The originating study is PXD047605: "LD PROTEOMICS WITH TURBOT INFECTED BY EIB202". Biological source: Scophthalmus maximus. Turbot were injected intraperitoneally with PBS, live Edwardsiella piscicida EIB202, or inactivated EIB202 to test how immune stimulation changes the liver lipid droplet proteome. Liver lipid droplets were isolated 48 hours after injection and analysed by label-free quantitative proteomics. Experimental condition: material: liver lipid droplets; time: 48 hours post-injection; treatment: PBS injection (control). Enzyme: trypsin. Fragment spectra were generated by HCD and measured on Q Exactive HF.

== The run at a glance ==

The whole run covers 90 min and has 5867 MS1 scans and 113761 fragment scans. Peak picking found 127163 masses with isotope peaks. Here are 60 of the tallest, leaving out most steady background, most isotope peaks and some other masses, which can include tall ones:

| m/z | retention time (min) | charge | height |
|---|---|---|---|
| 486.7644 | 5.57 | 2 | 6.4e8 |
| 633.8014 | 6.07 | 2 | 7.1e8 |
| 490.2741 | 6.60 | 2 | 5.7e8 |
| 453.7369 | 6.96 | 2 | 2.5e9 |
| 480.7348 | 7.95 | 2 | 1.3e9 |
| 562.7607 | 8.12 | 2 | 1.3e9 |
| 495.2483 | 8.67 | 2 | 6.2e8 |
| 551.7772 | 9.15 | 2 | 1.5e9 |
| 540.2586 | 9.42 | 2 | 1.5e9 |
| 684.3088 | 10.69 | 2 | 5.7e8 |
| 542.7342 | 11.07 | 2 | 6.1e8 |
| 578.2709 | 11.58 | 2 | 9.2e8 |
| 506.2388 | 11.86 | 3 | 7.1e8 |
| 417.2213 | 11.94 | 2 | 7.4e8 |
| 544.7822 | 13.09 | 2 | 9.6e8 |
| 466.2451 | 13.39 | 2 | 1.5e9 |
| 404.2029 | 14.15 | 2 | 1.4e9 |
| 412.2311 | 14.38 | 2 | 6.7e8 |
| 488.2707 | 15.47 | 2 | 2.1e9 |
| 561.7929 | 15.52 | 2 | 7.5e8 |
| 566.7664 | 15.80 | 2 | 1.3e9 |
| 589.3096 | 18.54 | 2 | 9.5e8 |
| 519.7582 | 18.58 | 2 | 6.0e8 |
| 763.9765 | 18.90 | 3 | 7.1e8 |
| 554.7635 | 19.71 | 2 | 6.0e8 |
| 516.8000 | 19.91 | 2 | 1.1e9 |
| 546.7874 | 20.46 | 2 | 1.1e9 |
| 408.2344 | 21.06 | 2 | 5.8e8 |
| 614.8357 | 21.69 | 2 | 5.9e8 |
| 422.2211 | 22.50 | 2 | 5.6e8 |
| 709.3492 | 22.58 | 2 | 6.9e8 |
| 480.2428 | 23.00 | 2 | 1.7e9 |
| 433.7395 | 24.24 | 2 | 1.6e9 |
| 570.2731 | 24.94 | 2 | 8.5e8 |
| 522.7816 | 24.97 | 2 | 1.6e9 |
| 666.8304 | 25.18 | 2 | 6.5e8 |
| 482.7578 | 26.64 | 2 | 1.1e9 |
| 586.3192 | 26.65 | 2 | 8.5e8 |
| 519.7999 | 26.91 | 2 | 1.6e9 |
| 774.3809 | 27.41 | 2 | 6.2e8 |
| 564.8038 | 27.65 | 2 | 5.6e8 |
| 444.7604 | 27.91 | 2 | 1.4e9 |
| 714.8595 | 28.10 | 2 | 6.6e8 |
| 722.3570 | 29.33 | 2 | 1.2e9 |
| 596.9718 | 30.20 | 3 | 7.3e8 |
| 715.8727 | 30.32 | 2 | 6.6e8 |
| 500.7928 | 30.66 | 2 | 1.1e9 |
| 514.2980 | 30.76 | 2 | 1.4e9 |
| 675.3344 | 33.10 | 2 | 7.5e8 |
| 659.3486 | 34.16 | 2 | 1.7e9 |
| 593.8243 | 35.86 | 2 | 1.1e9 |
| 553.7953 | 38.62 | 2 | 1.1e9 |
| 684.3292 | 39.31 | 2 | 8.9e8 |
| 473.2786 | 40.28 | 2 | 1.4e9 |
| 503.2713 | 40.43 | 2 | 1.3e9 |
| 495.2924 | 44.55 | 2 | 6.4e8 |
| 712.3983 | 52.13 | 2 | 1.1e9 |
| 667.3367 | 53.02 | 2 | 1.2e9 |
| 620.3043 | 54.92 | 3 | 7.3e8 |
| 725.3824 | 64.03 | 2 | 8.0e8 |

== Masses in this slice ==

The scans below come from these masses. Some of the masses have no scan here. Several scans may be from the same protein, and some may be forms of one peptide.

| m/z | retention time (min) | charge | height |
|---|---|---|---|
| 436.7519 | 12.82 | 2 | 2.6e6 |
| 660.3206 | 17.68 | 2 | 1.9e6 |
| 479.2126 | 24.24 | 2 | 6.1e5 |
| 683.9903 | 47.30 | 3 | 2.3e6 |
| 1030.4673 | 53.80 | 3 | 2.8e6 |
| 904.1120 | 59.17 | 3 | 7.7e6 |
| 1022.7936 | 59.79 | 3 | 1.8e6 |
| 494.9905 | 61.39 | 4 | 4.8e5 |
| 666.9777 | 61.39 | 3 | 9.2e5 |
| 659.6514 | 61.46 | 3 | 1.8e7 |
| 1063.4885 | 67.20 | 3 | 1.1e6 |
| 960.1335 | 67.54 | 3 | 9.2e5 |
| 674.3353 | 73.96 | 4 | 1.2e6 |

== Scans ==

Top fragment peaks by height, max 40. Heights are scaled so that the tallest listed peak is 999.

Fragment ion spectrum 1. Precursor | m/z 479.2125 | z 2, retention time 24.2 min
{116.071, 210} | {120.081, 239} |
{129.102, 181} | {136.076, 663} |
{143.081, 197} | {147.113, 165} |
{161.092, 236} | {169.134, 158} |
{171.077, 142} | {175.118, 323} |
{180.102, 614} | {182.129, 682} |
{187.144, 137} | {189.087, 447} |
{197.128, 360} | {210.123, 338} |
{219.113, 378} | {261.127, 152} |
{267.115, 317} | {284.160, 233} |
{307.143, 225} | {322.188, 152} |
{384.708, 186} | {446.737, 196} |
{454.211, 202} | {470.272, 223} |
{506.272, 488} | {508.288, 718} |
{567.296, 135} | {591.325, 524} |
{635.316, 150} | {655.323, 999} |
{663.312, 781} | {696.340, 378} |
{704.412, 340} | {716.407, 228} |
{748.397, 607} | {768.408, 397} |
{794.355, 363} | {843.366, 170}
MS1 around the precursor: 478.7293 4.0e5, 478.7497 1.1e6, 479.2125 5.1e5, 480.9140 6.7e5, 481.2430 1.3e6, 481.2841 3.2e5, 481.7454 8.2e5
Best match: YMDELMR
Est. probability: 60%
Protein: Ras GTPase-activating-like protein IQGAP1 (SMAX5B_007995, A0A2U9BBA2), if the peptide is right
Labelled peaks:
{116.071, 210} <?> | {120.081, 239} <?> |
{129.102, 181} <?> | {136.076, 663} <immonium Y> |
{143.081, 197} <?> | {147.113, 165} <?> |
{161.092, 236} <?> | {169.134, 158} <?> |
{171.077, 142} <?> | {175.118, 323} <y(1)> |
{180.102, 614} <?> | {182.129, 682} <?> |
{187.144, 137} <?> | {189.087, 447} <?> |
{197.128, 360} <?> | {210.123, 338} <?> |
{219.113, 378} <?> | {261.127, 152} <?> |
{267.115, 317} <a(2)> | {284.160, 233} <?> |
{307.143, 225} <?> | {322.188, 152} <?> |
{384.708, 186} <?> | {446.737, 196} <?> |
{454.211, 202} <?> | {470.272, 223} <?> |
{506.272, 488} <?> | {508.288, 718} <?> |
{567.296, 135} <?> | {591.325, 524} <?> |
{635.316, 150} <?> | {655.323, 999} <?> |
{663.312, 781} <y(5)> | {696.340, 378} <?> |
{704.412, 340} <?> | {716.407, 228} <?> |
{748.397, 607} <?> | {768.408, 397} <?> |
{794.355, 363} <y(6)> | {843.366, 170} <?>

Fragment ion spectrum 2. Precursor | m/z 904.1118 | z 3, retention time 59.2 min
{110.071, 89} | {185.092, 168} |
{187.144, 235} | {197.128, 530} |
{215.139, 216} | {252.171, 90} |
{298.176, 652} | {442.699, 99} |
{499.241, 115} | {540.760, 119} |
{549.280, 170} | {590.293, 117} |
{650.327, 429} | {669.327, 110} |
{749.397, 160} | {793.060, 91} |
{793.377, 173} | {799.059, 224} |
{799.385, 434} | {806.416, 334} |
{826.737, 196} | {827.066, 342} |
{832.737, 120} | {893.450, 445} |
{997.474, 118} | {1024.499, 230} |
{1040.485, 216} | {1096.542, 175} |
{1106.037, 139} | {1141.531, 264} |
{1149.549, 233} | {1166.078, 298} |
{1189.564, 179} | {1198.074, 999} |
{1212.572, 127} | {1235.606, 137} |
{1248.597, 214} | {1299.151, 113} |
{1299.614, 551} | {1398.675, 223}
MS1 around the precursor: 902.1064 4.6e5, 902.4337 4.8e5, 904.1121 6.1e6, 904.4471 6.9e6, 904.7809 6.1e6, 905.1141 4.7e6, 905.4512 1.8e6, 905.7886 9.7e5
Best match: LTTPSYGDLNHLVSATM(+15.99)SGVTTC(+57.02)LR
Est. probability: 99%
Protein: Ras GTPase-activating-like protein IQGAP1 (SMAX5B_007995, A0A2U9BBA2)
Labelled peaks:
{110.071, 89} <immonium H> | {185.092, 168} <int PS> |
{187.144, 235} <a(2)> | {197.128, 530} <b(2)-H2O> |
{215.139, 216} <b(2)> | {252.171, 90} <?> |
{298.176, 652} <b(3)-H2O> | {442.699, 99} <?> |
{499.241, 115} <?> | {540.760, 119} <?> |
{549.280, 170} <y(4)> | {590.293, 117} <?> |
{650.327, 429} <y(5)> | {669.327, 110} <?> |
{749.397, 160} <y(6)> | {793.060, 91} <?> |
{793.377, 173} <?> | {799.059, 224} <?> |
{799.385, 434} <?> | {806.416, 334} <y(7)> |
{826.737, 196} <?> | {827.066, 342} <?> |
{832.737, 120} <y(23)+++> | {893.450, 445} <y(8)> |
{997.474, 118} <?> | {1024.499, 230} <y(19)++> |
{1040.485, 216} <y(9)> | {1096.542, 175} <?> |
{1106.037, 139} <y(20)++> | {1141.531, 264} <y(10)> |
{1149.549, 233} <y(21)++> | {1166.078, 298} <y(22)-CH4SO++> |
{1189.564, 179} <y(22)-NH3++> | {1198.074, 999} <y(22)++> |
{1212.572, 127} <y(11)> | {1235.606, 137} <y(12)-CH4SO> |
{1248.597, 214} <y(23)++> | {1299.151, 113} <?> |
{1299.614, 551} <y(12)> | {1398.675, 223} <y(13)>

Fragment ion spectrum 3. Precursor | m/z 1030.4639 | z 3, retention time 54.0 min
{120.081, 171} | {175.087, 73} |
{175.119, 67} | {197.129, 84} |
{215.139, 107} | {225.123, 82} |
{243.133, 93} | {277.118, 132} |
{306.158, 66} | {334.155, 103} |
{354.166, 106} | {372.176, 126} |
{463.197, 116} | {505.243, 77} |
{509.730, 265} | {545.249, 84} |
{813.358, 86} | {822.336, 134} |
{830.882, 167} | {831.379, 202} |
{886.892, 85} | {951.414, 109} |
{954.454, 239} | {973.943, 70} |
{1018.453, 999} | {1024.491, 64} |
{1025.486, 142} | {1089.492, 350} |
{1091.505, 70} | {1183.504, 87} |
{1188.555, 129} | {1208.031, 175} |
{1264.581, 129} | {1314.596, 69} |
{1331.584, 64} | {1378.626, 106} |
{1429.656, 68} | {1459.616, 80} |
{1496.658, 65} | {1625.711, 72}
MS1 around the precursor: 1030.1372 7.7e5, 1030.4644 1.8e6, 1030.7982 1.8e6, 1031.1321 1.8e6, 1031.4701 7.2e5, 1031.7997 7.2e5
Best match: FWEVISDEHGIDPTGSYHGDSDLQ(+0.98)LDR
Est. probability: 45%
Protein: Ras GTPase-activating-like protein IQGAP1 (SMAX5B_007995, A0A2U9BBA2), if the peptide is right
Labelled peaks:
{120.081, 171} <immonium F> | {175.087, 73} <?> |
{175.119, 67} <y(1)> | {197.129, 84} <?> |
{215.139, 107} <?> | {225.123, 82} <?> |
{243.133, 93} <?> | {277.118, 132} <?> |
{306.158, 66} <a(2)> | {334.155, 103} <b(2)> |
{354.166, 106} <?> | {372.176, 126} <y(6)-NH3++> |
{463.197, 116} <b(3)> | {505.243, 77} <?> |
{509.730, 265} <?> | {545.249, 84} <?> |
{813.358, 86} <?> | {822.336, 134} <?> |
{830.882, 167} <?> | {831.379, 202} <y(15)++> |
{886.892, 85} <?> | {951.414, 109} <?> |
{954.454, 239} <?> | {973.943, 70} <y(18)++> |
{1018.453, 999} <?> | {1024.491, 64} <?> |
{1025.486, 142} <?> | {1089.492, 350} <?> |
{1091.505, 70} <?> | {1183.504, 87} <?> |
{1188.555, 129} <?> | {1208.031, 175} <y(22)++> |
{1264.581, 129} <y(23)++> | {1314.596, 69} <?> |
{1331.584, 64} <?> | {1378.626, 106} <y(25)++> |
{1429.656, 68} <?> | {1459.616, 80} <?> |
{1496.658, 65} <?> | {1625.711, 72} <?>

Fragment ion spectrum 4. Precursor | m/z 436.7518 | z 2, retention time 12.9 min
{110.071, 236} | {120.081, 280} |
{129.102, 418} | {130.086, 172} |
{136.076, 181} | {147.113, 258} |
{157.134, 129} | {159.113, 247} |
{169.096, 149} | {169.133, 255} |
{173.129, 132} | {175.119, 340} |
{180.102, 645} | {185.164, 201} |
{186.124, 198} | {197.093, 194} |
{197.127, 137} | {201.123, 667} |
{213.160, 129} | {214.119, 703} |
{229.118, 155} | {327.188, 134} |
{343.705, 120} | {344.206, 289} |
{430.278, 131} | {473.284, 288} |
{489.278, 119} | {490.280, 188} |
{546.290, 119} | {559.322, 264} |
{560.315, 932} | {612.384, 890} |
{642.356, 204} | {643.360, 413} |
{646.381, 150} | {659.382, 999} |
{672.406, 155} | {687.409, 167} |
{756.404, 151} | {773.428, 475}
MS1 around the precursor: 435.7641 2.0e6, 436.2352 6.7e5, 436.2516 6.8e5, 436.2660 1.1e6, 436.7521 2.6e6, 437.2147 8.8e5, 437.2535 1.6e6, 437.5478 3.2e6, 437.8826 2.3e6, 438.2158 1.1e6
Best match: VNVSNALR
Est. probability: 99%
Protein: Ras GTPase-activating-like protein IQGAP1 (SMAX5B_007995, A0A2U9BBA2)
Labelled peaks:
{110.071, 236} <?> | {120.081, 280} <?> |
{129.102, 418} <?> | {130.086, 172} <?> |
{136.076, 181} <?> | {147.113, 258} <?> |
{157.134, 129} <?> | {159.113, 247} <?> |
{169.096, 149} <?> | {169.133, 255} <?> |
{173.129, 132} <?> | {175.119, 340} <y(1)> |
{180.102, 645} <?> | {185.164, 201} <?> |
{186.124, 198} <a(2)> | {197.093, 194} <b(2)-NH3> |
{197.127, 137} <?> | {201.123, 667} <?> |
{213.160, 129} <?> | {214.119, 703} <b(2)> |
{229.118, 155} <?> | {327.188, 134} <?> |
{343.705, 120} <?> | {344.206, 289} <?> |
{430.278, 131} <?> | {473.284, 288} <y(4)> |
{489.278, 119} <?> | {490.280, 188} <?> |
{546.290, 119} <?> | {559.322, 264} <?> |
{560.315, 932} <y(5)> | {612.384, 890} <?> |
{642.356, 204} <y(6)-NH3> | {643.360, 413} <?> |
{646.381, 150} <?> | {659.382, 999} <y(6)> |
{672.406, 155} <?> | {687.409, 167} <?> |
{756.404, 151} <y(7)-NH3> | {773.428, 475} <y(7)>

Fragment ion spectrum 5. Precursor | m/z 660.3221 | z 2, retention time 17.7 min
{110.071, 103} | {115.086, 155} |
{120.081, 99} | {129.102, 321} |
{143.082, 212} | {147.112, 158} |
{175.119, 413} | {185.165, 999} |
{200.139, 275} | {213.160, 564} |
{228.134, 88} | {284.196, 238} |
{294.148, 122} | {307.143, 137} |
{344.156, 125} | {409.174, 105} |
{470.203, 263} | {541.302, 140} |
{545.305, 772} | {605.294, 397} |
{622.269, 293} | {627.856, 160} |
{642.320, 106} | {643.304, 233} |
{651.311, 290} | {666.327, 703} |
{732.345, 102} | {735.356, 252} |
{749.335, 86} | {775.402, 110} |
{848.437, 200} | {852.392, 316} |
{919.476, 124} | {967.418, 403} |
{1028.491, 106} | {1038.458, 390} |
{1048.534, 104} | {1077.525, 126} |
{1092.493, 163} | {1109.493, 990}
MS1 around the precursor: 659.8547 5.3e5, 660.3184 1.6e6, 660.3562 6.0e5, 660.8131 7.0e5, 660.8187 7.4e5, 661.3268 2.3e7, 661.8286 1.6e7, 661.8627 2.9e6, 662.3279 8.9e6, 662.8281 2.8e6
Best match: AAEEALLSGSEDK
Est. probability: 99%
Protein: Ras GTPase-activating-like protein IQGAP1 (SMAX5B_007995, A0A2U9BBA2)
Labelled peaks:
{110.071, 103} <?> | {115.086, 155} <a(2)> |
{120.081, 99} <?> | {129.102, 321} <y(1)-H2O> |
{143.082, 212} <b(2)> | {147.112, 158} <y(1)> |
{175.119, 413} <?> | {185.165, 999} <?> |
{200.139, 275} <?> | {213.160, 564} <?> |
{228.134, 88} <?> | {284.196, 238} <?> |
{294.148, 122} <?> | {307.143, 137} <?> |
{344.156, 125} <?> | {409.174, 105} <?> |
{470.203, 263} <?> | {541.302, 140} <?> |
{545.305, 772} <?> | {605.294, 397} <?> |
{622.269, 293} <y(6)> | {627.856, 160} <?> |
{642.320, 106} <?> | {643.304, 233} <?> |
{651.311, 290} <prec-H2O++> | {666.327, 703} <?> |
{732.345, 102} <?> | {735.356, 252} <y(7)> |
{749.335, 86} <?> | {775.402, 110} <?> |
{848.437, 200} <y(8)> | {852.392, 316} <?> |
{919.476, 124} <y(9)> | {967.418, 403} <?> |
{1028.491, 106} <?> | {1038.458, 390} <?> |
{1048.534, 104} <?> | {1077.525, 126} <?> |
{1092.493, 163} <?> | {1109.493, 990} <?>

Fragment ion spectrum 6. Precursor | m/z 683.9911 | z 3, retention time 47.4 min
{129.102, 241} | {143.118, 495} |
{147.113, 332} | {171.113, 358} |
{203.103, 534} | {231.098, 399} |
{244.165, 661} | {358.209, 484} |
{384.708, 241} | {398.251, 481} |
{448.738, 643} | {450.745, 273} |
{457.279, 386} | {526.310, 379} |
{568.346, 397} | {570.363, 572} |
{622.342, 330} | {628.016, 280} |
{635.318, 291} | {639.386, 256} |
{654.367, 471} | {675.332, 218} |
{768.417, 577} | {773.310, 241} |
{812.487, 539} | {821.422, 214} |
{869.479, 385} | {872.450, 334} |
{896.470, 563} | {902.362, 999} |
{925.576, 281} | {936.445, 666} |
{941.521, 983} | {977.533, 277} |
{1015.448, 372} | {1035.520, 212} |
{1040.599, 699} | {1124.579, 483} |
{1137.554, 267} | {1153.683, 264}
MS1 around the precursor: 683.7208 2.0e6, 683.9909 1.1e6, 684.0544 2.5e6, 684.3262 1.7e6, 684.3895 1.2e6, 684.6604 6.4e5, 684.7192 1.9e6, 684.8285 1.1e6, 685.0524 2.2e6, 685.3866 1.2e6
Best match: GH(+57.02)YTEGAELVDSVM(+15.99)DVVR
Est. probability: 20%
Other candidates: (+57.02)-GHYTEGAELVDSVM(+15.99)DVVR (confidence 10%)
The site of the modification is ambiguous.
Protein: a variant or close relative of Ras GTPase-activating-like protein IQGAP1 (SMAX5B_007995, A0A2U9BBA2), if the peptide is right
Labelled peaks, assuming the first:
{129.102, 241} <?> | {143.118, 495} <?> |
{147.113, 332} <?> | {171.113, 358} <?> |
{203.103, 534} <?> | {231.098, 399} <?> |
{244.165, 661} <?> | {358.209, 484} <?> |
{384.708, 241} <?> | {398.251, 481} <?> |
{448.738, 643} <?> | {450.745, 273} <?> |
{457.279, 386} <?> | {526.310, 379} <?> |
{568.346, 397} <?> | {570.363, 572} <?> |
{622.342, 330} <?> | {628.016, 280} <?> |
{635.318, 291} <y(5)> | {639.386, 256} <?> |
{654.367, 471} <?> | {675.332, 218} <?> |
{768.417, 577} <?> | {773.310, 241} <?> |
{812.487, 539} <?> | {821.422, 214} <y(7)> |
{869.479, 385} <?> | {872.450, 334} <y(8)-CH4SO> |
{896.470, 563} <?> | {902.362, 999} <b(8)> |
{925.576, 281} <?> | {936.445, 666} <y(8)> |
{941.521, 983} <?> | {977.533, 277} <?> |
{1015.448, 372} <b(9)> | {1035.520, 212} <y(9)> |
{1040.599, 699} <?> | {1124.579, 483} <?> |
{1137.554, 267} <?> | {1153.683, 264} <?>

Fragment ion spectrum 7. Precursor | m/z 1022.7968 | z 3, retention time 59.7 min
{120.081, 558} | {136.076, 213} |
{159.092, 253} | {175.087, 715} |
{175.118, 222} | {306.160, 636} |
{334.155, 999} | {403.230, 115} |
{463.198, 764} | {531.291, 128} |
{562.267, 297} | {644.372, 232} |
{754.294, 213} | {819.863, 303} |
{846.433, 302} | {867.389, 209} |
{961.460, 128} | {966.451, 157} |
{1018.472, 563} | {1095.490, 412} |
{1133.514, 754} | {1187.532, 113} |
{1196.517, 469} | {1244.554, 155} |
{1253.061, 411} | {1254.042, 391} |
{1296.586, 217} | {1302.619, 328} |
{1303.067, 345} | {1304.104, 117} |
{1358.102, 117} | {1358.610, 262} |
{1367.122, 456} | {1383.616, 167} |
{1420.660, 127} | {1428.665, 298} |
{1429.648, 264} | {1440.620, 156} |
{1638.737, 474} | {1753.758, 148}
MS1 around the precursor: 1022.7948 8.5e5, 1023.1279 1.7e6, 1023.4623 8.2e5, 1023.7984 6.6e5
Best match: FWEVISDEHGIDPTGSYN(+0.98)GDSDLQLDR
Est. probability: 99%
Protein: a variant or close relative of Ras GTPase-activating-like protein IQGAP1 (SMAX5B_007995, A0A2U9BBA2)
Labelled peaks:
{120.081, 558} <immonium F> | {136.076, 213} <immonium Y> |
{159.092, 253} <immonium W> | {175.087, 715} <?> |
{175.118, 222} <y(1)> | {306.160, 636} <a(2)> |
{334.155, 999} <b(2)> | {403.230, 115} <y(3)> |
{463.198, 764} <b(3)> | {531.291, 128} <y(4)> |
{562.267, 297} <b(4)> | {644.372, 232} <y(5)> |
{754.294, 213} <?> | {819.863, 303} <y(15)++> |
{846.433, 302} <y(7)> | {867.389, 209} <?> |
{961.460, 128} <y(8)> | {966.451, 157} <?> |
{1018.472, 563} <y(9)> | {1095.490, 412} <y(20)++> |
{1133.514, 754} <y(10)> | {1187.532, 113} <?> |
{1196.517, 469} <y(22)++> | {1244.554, 155} <y(23)-NH3++> |
{1253.061, 411} <y(23)++> | {1254.042, 391} <?> |
{1296.586, 217} <y(11)> | {1302.619, 328} <?> |
{1303.067, 345} <?> | {1304.104, 117} <?> |
{1358.102, 117} <y(25)-H2O++> | {1358.610, 262} <y(25)-NH3++> |
{1367.122, 456} <y(25)++> | {1383.616, 167} <y(12)> |
{1420.660, 127} <?> | {1428.665, 298} <b(12)> |
{1429.648, 264} <?> | {1440.620, 156} <y(13)> |
{1638.737, 474} <y(15)> | {1753.758, 148} <y(16)>

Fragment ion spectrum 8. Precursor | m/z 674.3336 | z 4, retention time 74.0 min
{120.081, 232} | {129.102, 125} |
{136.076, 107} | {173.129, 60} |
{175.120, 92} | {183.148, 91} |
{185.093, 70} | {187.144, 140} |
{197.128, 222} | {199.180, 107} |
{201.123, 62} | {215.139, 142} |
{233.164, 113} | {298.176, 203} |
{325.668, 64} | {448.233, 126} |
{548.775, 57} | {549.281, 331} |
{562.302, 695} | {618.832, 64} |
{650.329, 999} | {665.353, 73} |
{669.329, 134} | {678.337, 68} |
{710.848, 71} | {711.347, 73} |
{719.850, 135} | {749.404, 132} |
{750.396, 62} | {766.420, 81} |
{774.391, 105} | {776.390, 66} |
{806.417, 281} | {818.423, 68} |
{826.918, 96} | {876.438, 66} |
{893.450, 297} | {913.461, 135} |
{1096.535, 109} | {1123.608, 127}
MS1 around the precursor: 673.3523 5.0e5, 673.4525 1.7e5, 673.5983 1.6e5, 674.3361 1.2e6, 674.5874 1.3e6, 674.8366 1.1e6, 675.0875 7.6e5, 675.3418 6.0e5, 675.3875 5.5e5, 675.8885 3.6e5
Relative to scan 2, the neutral mass is about 16.01 Da lighter. Shared peaks include scan 2's b(2), y(4), y(5), y(6), y(7) and y(8).
Best match: LTTPSYGDLNHLVSATMSGVTTC(+57.02)LR
Est. probability: 90%
Protein: Ras GTPase-activating-like protein IQGAP1 (SMAX5B_007995, A0A2U9BBA2)
Labelled peaks:
{120.081, 232} <?> | {129.102, 125} <?> |
{136.076, 107} <immonium Y> | {173.129, 60} <int VT-CO> |
{175.120, 92} <y(1)> | {183.148, 91} <?> |
{185.093, 70} <int PS> | {187.144, 140} <a(2)> |
{197.128, 222} <b(2)-H2O> | {199.180, 107} <?> |
{201.123, 62} <int VT> | {215.139, 142} <b(2)> |
{233.164, 113} <?> | {298.176, 203} <b(3)-H2O> |
{325.668, 64} <y(5)++> | {448.233, 126} <y(3)> |
{548.775, 57} <?> | {549.281, 331} <y(4)> |
{562.302, 695} <?> | {618.832, 64} <?> |
{650.329, 999} <y(5)> | {665.353, 73} <?> |
{669.329, 134} <?> | {678.337, 68} <?> |
{710.848, 71} <?> | {711.347, 73} <?> |
{719.850, 135} <?> | {749.404, 132} <y(6)> |
{750.396, 62} <?> | {766.420, 81} <?> |
{774.391, 105} <?> | {776.390, 66} <b(15)-H2O++> |
{806.417, 281} <y(7)> | {818.423, 68} <?> |
{826.918, 96} <b(16)-H2O++> | {876.438, 66} <?> |
{893.450, 297} <y(8)> | {913.461, 135} <?> |
{1096.535, 109} <?> | {1123.608, 127} <?>

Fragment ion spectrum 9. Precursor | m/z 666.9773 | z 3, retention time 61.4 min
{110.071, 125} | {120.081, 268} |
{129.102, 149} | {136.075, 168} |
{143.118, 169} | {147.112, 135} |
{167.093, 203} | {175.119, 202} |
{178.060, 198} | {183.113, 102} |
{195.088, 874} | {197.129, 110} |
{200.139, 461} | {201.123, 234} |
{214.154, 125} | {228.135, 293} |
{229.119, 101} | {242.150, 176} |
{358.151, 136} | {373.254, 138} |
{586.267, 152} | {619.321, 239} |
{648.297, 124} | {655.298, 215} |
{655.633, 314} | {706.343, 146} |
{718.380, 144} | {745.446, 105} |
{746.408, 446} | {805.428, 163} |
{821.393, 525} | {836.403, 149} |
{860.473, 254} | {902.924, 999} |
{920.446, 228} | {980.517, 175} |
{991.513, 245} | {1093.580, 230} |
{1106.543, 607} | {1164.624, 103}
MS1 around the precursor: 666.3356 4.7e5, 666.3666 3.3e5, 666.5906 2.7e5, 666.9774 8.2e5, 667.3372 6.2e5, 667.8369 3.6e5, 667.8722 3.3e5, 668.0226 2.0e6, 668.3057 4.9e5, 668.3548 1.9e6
Best match: GHYTEGAELVDSVMDVVR, carrying a sodium ion in place of a proton (+21.982 Da) at an undetermined site
Est. probability: 90%
Protein: a variant or close relative of Ras GTPase-activating-like protein IQGAP1 (SMAX5B_007995, A0A2U9BBA2)
Labelled peaks:
{110.071, 125} <immonium H> | {120.081, 268} <?> |
{129.102, 149} <?> | {136.075, 168} <immonium Y> |
{143.118, 169} <?> | {147.112, 135} <?> |
{167.093, 203} <a(2)> | {175.119, 202} <y(1)> |
{178.060, 198} <?> | {183.113, 102} <?> |
{195.088, 874} <b(2)> | {197.129, 110} <?> |
{200.139, 461} <?> | {201.123, 234} <?> |
{214.154, 125} <?> | {228.135, 293} <?> |
{229.119, 101} <?> | {242.150, 176} <?> |
{358.151, 136} <b(3)> | {373.254, 138} <y(3)> |
{586.267, 152} <?> | {619.321, 239} <y(5)> |
{648.297, 124} <?> | {655.298, 215} <?> |
{655.633, 314} <?> | {706.343, 146} <y(13)++> |
{718.380, 144} <y(6)> | {745.446, 105} <?> |
{746.408, 446} <?> | {805.428, 163} <y(7)> |
{821.393, 525} <y(15)++> | {836.403, 149} <?> |
{860.473, 254} <?> | {902.924, 999} <y(16)++> |
{920.446, 228} <y(8)> | {980.517, 175} <?> |
{991.513, 245} <?> | {1093.580, 230} <?> |
{1106.543, 607} <?> | {1164.624, 103} <?>

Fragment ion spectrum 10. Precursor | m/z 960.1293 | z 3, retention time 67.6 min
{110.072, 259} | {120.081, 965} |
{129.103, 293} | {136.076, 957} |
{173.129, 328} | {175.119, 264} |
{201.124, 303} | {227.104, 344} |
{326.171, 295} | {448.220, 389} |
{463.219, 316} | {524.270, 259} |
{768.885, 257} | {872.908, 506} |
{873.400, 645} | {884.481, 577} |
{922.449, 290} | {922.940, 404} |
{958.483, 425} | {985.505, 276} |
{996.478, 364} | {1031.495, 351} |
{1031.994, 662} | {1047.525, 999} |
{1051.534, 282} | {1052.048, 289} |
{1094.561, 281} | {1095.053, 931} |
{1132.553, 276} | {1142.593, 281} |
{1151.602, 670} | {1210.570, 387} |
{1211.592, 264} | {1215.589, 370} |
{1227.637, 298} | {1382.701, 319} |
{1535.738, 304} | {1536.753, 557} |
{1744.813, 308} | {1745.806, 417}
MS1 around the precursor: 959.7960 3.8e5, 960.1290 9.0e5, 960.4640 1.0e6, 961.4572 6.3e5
Best match: TVEELMN(+0.98)PDAQLPEVYPNAADLYQR selected as M+1
Est. probability: 25%
Other candidates: TVEELMNPDAQLPEVYPNAADLYQR selected as M+2 (confidence 25%); TVEELMNPDAQ(+0.98)LPEVYPNAADLYQR selected as M+1 (confidence 5%)
The extra dalton could be deamidation or an isotope peak.
Protein: Ras GTPase-activating-like protein IQGAP1 (SMAX5B_007995, A0A2U9BBA2), if the peptide is right
Labelled peaks, assuming the first:
{110.072, 259} <?> | {120.081, 965} <?> |
{129.103, 293} <?> | {136.076, 957} <immonium Y> |
{173.129, 328} <a(2)> | {175.119, 264} <y(1)> |
{201.124, 303} <b(2)> | {227.104, 344} <?> |
{326.171, 295} <int PEV> | {448.220, 389} <?> |
{463.219, 316} <int ADLY> | {524.270, 259} <y(9)++> |
{768.885, 257} <?> | {872.908, 506} <?> |
{873.400, 645} <?> | {884.481, 577} <?> |
{922.449, 290} <?> | {922.940, 404} <?> |
{958.483, 425} <?> | {985.505, 276} <?> |
{996.478, 364} <?> | {1031.495, 351} <?> |
{1031.994, 662} <?> | {1047.525, 999} <y(9)> |
{1051.534, 282} <?> | {1052.048, 289} <?> |
{1094.561, 281} <?> | {1095.053, 931} <?> |
{1132.553, 276} <?> | {1142.593, 281} <?> |
{1151.602, 670} <?> | {1210.570, 387} <y(10)> |
{1211.592, 264} <?> | {1215.589, 370} <?> |
{1227.637, 298} <?> | {1382.701, 319} <?> |
{1535.738, 304} <y(13)> | {1536.753, 557} <y(13) isotope> |
{1744.813, 308} <?> | {1745.806, 417} <?>

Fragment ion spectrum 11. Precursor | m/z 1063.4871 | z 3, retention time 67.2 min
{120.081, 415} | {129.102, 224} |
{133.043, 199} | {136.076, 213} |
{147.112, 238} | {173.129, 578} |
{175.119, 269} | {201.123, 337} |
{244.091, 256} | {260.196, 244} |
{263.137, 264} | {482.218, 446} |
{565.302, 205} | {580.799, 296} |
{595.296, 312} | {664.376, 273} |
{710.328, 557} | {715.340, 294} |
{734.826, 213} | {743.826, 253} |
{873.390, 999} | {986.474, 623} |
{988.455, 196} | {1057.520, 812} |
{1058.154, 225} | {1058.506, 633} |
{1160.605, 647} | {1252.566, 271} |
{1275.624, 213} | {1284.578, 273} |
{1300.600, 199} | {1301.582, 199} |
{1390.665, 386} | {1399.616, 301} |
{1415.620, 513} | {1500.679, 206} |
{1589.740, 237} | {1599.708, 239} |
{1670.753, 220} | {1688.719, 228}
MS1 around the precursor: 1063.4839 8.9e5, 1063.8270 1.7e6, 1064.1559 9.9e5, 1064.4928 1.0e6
Best match: SVHQLVENTDETFC(+57.02)IDNEALYDIC(+57.02)FR
Est. probability: 99%
Protein: a variant or close relative of Ras GTPase-activating-like protein IQGAP1 (SMAX5B_007995, A0A2U9BBA2)
Labelled peaks:
{120.081, 415} <immonium F> | {129.102, 224} <?> |
{133.043, 199} <immonium C(cam)> | {136.076, 213} <immonium Y> |
{147.112, 238} <?> | {173.129, 578} <?> |
{175.119, 269} <y(1)> | {201.123, 337} <?> |
{244.091, 256} <int EN> | {260.196, 244} <?> |
{263.137, 264} <?> | {482.218, 446} <y(3)> |
{565.302, 205} <b(5)> | {580.799, 296} <?> |
{595.296, 312} <y(4)> | {664.376, 273} <b(6)> |
{710.328, 557} <y(5)> | {715.340, 294} <?> |
{734.826, 213} <?> | {743.826, 253} <?> |
{873.390, 999} <y(6)> | {986.474, 623} <y(7)> |
{988.455, 196} <?> | {1057.520, 812} <y(8)> |
{1058.154, 225} <?> | {1058.506, 633} <?> |
{1160.605, 647} <?> | {1252.566, 271} <b(11)> |
{1275.624, 213} <?> | {1284.578, 273} <?> |
{1300.600, 199} <y(10)> | {1301.582, 199} <?> |
{1390.665, 386} <?> | {1399.616, 301} <?> |
{1415.620, 513} <y(11)> | {1500.679, 206} <b(13)> |
{1589.740, 237} <?> | {1599.708, 239} <?> |
{1670.753, 220} <y(13)-H2O> | {1688.719, 228} <y(13)>

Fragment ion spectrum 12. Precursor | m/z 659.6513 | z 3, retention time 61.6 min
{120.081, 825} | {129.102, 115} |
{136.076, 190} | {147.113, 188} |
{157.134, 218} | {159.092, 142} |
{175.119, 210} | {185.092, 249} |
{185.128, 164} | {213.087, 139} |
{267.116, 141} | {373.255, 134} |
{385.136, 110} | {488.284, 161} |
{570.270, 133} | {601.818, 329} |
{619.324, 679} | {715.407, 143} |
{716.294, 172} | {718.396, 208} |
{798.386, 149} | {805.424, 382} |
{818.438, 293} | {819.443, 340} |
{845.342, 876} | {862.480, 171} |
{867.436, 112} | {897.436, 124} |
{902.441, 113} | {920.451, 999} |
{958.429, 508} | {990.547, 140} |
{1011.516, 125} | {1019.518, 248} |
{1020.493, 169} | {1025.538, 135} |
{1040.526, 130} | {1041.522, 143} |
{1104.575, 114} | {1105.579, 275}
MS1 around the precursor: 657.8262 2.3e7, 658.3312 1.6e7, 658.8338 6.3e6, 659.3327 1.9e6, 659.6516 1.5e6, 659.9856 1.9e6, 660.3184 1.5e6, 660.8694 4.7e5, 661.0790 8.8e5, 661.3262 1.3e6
Relative to scan 9, this peptide measures about 21.98 Da lighter. Shared peaks include that scan's y(1), y(3), y(5), y(6), y(7) and y(8).
Best match: GHYTEGAELVDSVMDVVR
Est. probability: 99%
Protein: a variant or close relative of Ras GTPase-activating-like protein IQGAP1 (SMAX5B_007995, A0A2U9BBA2)
Labelled peaks:
{120.081, 825} <?> | {129.102, 115} <?> |
{136.076, 190} <immonium Y> | {147.113, 188} <?> |
{157.134, 218} <?> | {159.092, 142} <?> |
{175.119, 210} <y(1)> | {185.092, 249} <?> |
{185.128, 164} <?> | {213.087, 139} <?> |
{267.116, 141} <?> | {373.255, 134} <y(3)> |
{385.136, 110} <?> | {488.284, 161} <y(4)> |
{570.270, 133} <?> | {601.818, 329} <?> |
{619.324, 679} <y(5)> | {715.407, 143} <?> |
{716.294, 172} <b(7)> | {718.396, 208} <y(6)> |
{798.386, 149} <?> | {805.424, 382} <y(7)> |
{818.438, 293} <?> | {819.443, 340} <?> |
{845.342, 876} <b(8)> | {862.480, 171} <?> |
{867.436, 112} <?> | {897.436, 124} <?> |
{902.441, 113} <y(8)-H2O> | {920.451, 999} <y(8)> |
{958.429, 508} <b(9)> | {990.547, 140} <?> |
{1011.516, 125} <?> | {1019.518, 248} <y(9)> |
{1020.493, 169} <?> | {1025.538, 135} <?> |
{1040.526, 130} <?> | {1041.522, 143} <?> |
{1104.575, 114} <?> | {1105.579, 275} <?>

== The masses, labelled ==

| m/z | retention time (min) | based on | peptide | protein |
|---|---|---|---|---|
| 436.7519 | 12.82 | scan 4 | VNVSNALR | Ras GTPase-activating-like protein IQGAP1 (A0A2U9BBA2) |
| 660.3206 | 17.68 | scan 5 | AAEEALLSGSEDK | Ras GTPase-activating-like protein IQGAP1 (A0A2U9BBA2) |
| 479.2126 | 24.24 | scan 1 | YMDELMR (uncertain) | Ras GTPase-activating-like protein IQGAP1 (A0A2U9BBA2), if the peptide is right |
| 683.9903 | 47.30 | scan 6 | GH(+57.02)YTEGAELVDSVM(+15.99)DVVR (only a guess) | a variant or close relative of Ras GTPase-activating-like protein IQGAP1 (A0A2U9BBA2), if the peptide is right |
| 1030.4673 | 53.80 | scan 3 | FWEVISDEHGIDPTGSYHGDSDLQ(+0.98)LDR (only a guess) | Ras GTPase-activating-like protein IQGAP1 (A0A2U9BBA2), if the peptide is right |
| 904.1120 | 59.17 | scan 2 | LTTPSYGDLNHLVSATM(+15.99)SGVTTC(+57.02)LR | Ras GTPase-activating-like protein IQGAP1 (A0A2U9BBA2) |
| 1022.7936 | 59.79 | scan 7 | FWEVISDEHGIDPTGSYN(+0.98)GDSDLQLDR | a variant or close relative of Ras GTPase-activating-like protein IQGAP1 (A0A2U9BBA2) |
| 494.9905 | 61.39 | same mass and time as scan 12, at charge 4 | GHYTEGAELVDSVMDVVR | a variant or close relative of Ras GTPase-activating-like protein IQGAP1 (A0A2U9BBA2) |
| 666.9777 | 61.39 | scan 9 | GHYTEGAELVDSVMDVVR with a sodium ion in place of a proton (+21.982 Da); the site is not settled | a variant or close relative of Ras GTPase-activating-like protein IQGAP1 (A0A2U9BBA2) |
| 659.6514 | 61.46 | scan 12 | GHYTEGAELVDSVMDVVR | a variant or close relative of Ras GTPase-activating-like protein IQGAP1 (A0A2U9BBA2) |
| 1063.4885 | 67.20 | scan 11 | SVHQLVENTDETFC(+57.02)IDNEALYDIC(+57.02)FR | a variant or close relative of Ras GTPase-activating-like protein IQGAP1 (A0A2U9BBA2) |
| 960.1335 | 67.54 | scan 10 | TVEELMN(+0.98)PDAQLPEVYPNAADLYQR selected as M+1 (only a guess) | Ras GTPase-activating-like protein IQGAP1 (A0A2U9BBA2), if the peptide is right |
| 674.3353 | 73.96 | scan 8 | LTTPSYGDLNHLVSATMSGVTTC(+57.02)LR | Ras GTPase-activating-like protein IQGAP1 (A0A2U9BBA2) |

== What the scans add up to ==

- Scans 2, 4, 5, 7, 8, 9, 11 and 12: 6 peptides of Ras GTPase-activating-like protein IQGAP1 (SMAX5B_007995, A0A2U9BBA2) or of its close relatives. Scans 1, 3, 6 and 10 may belong here too.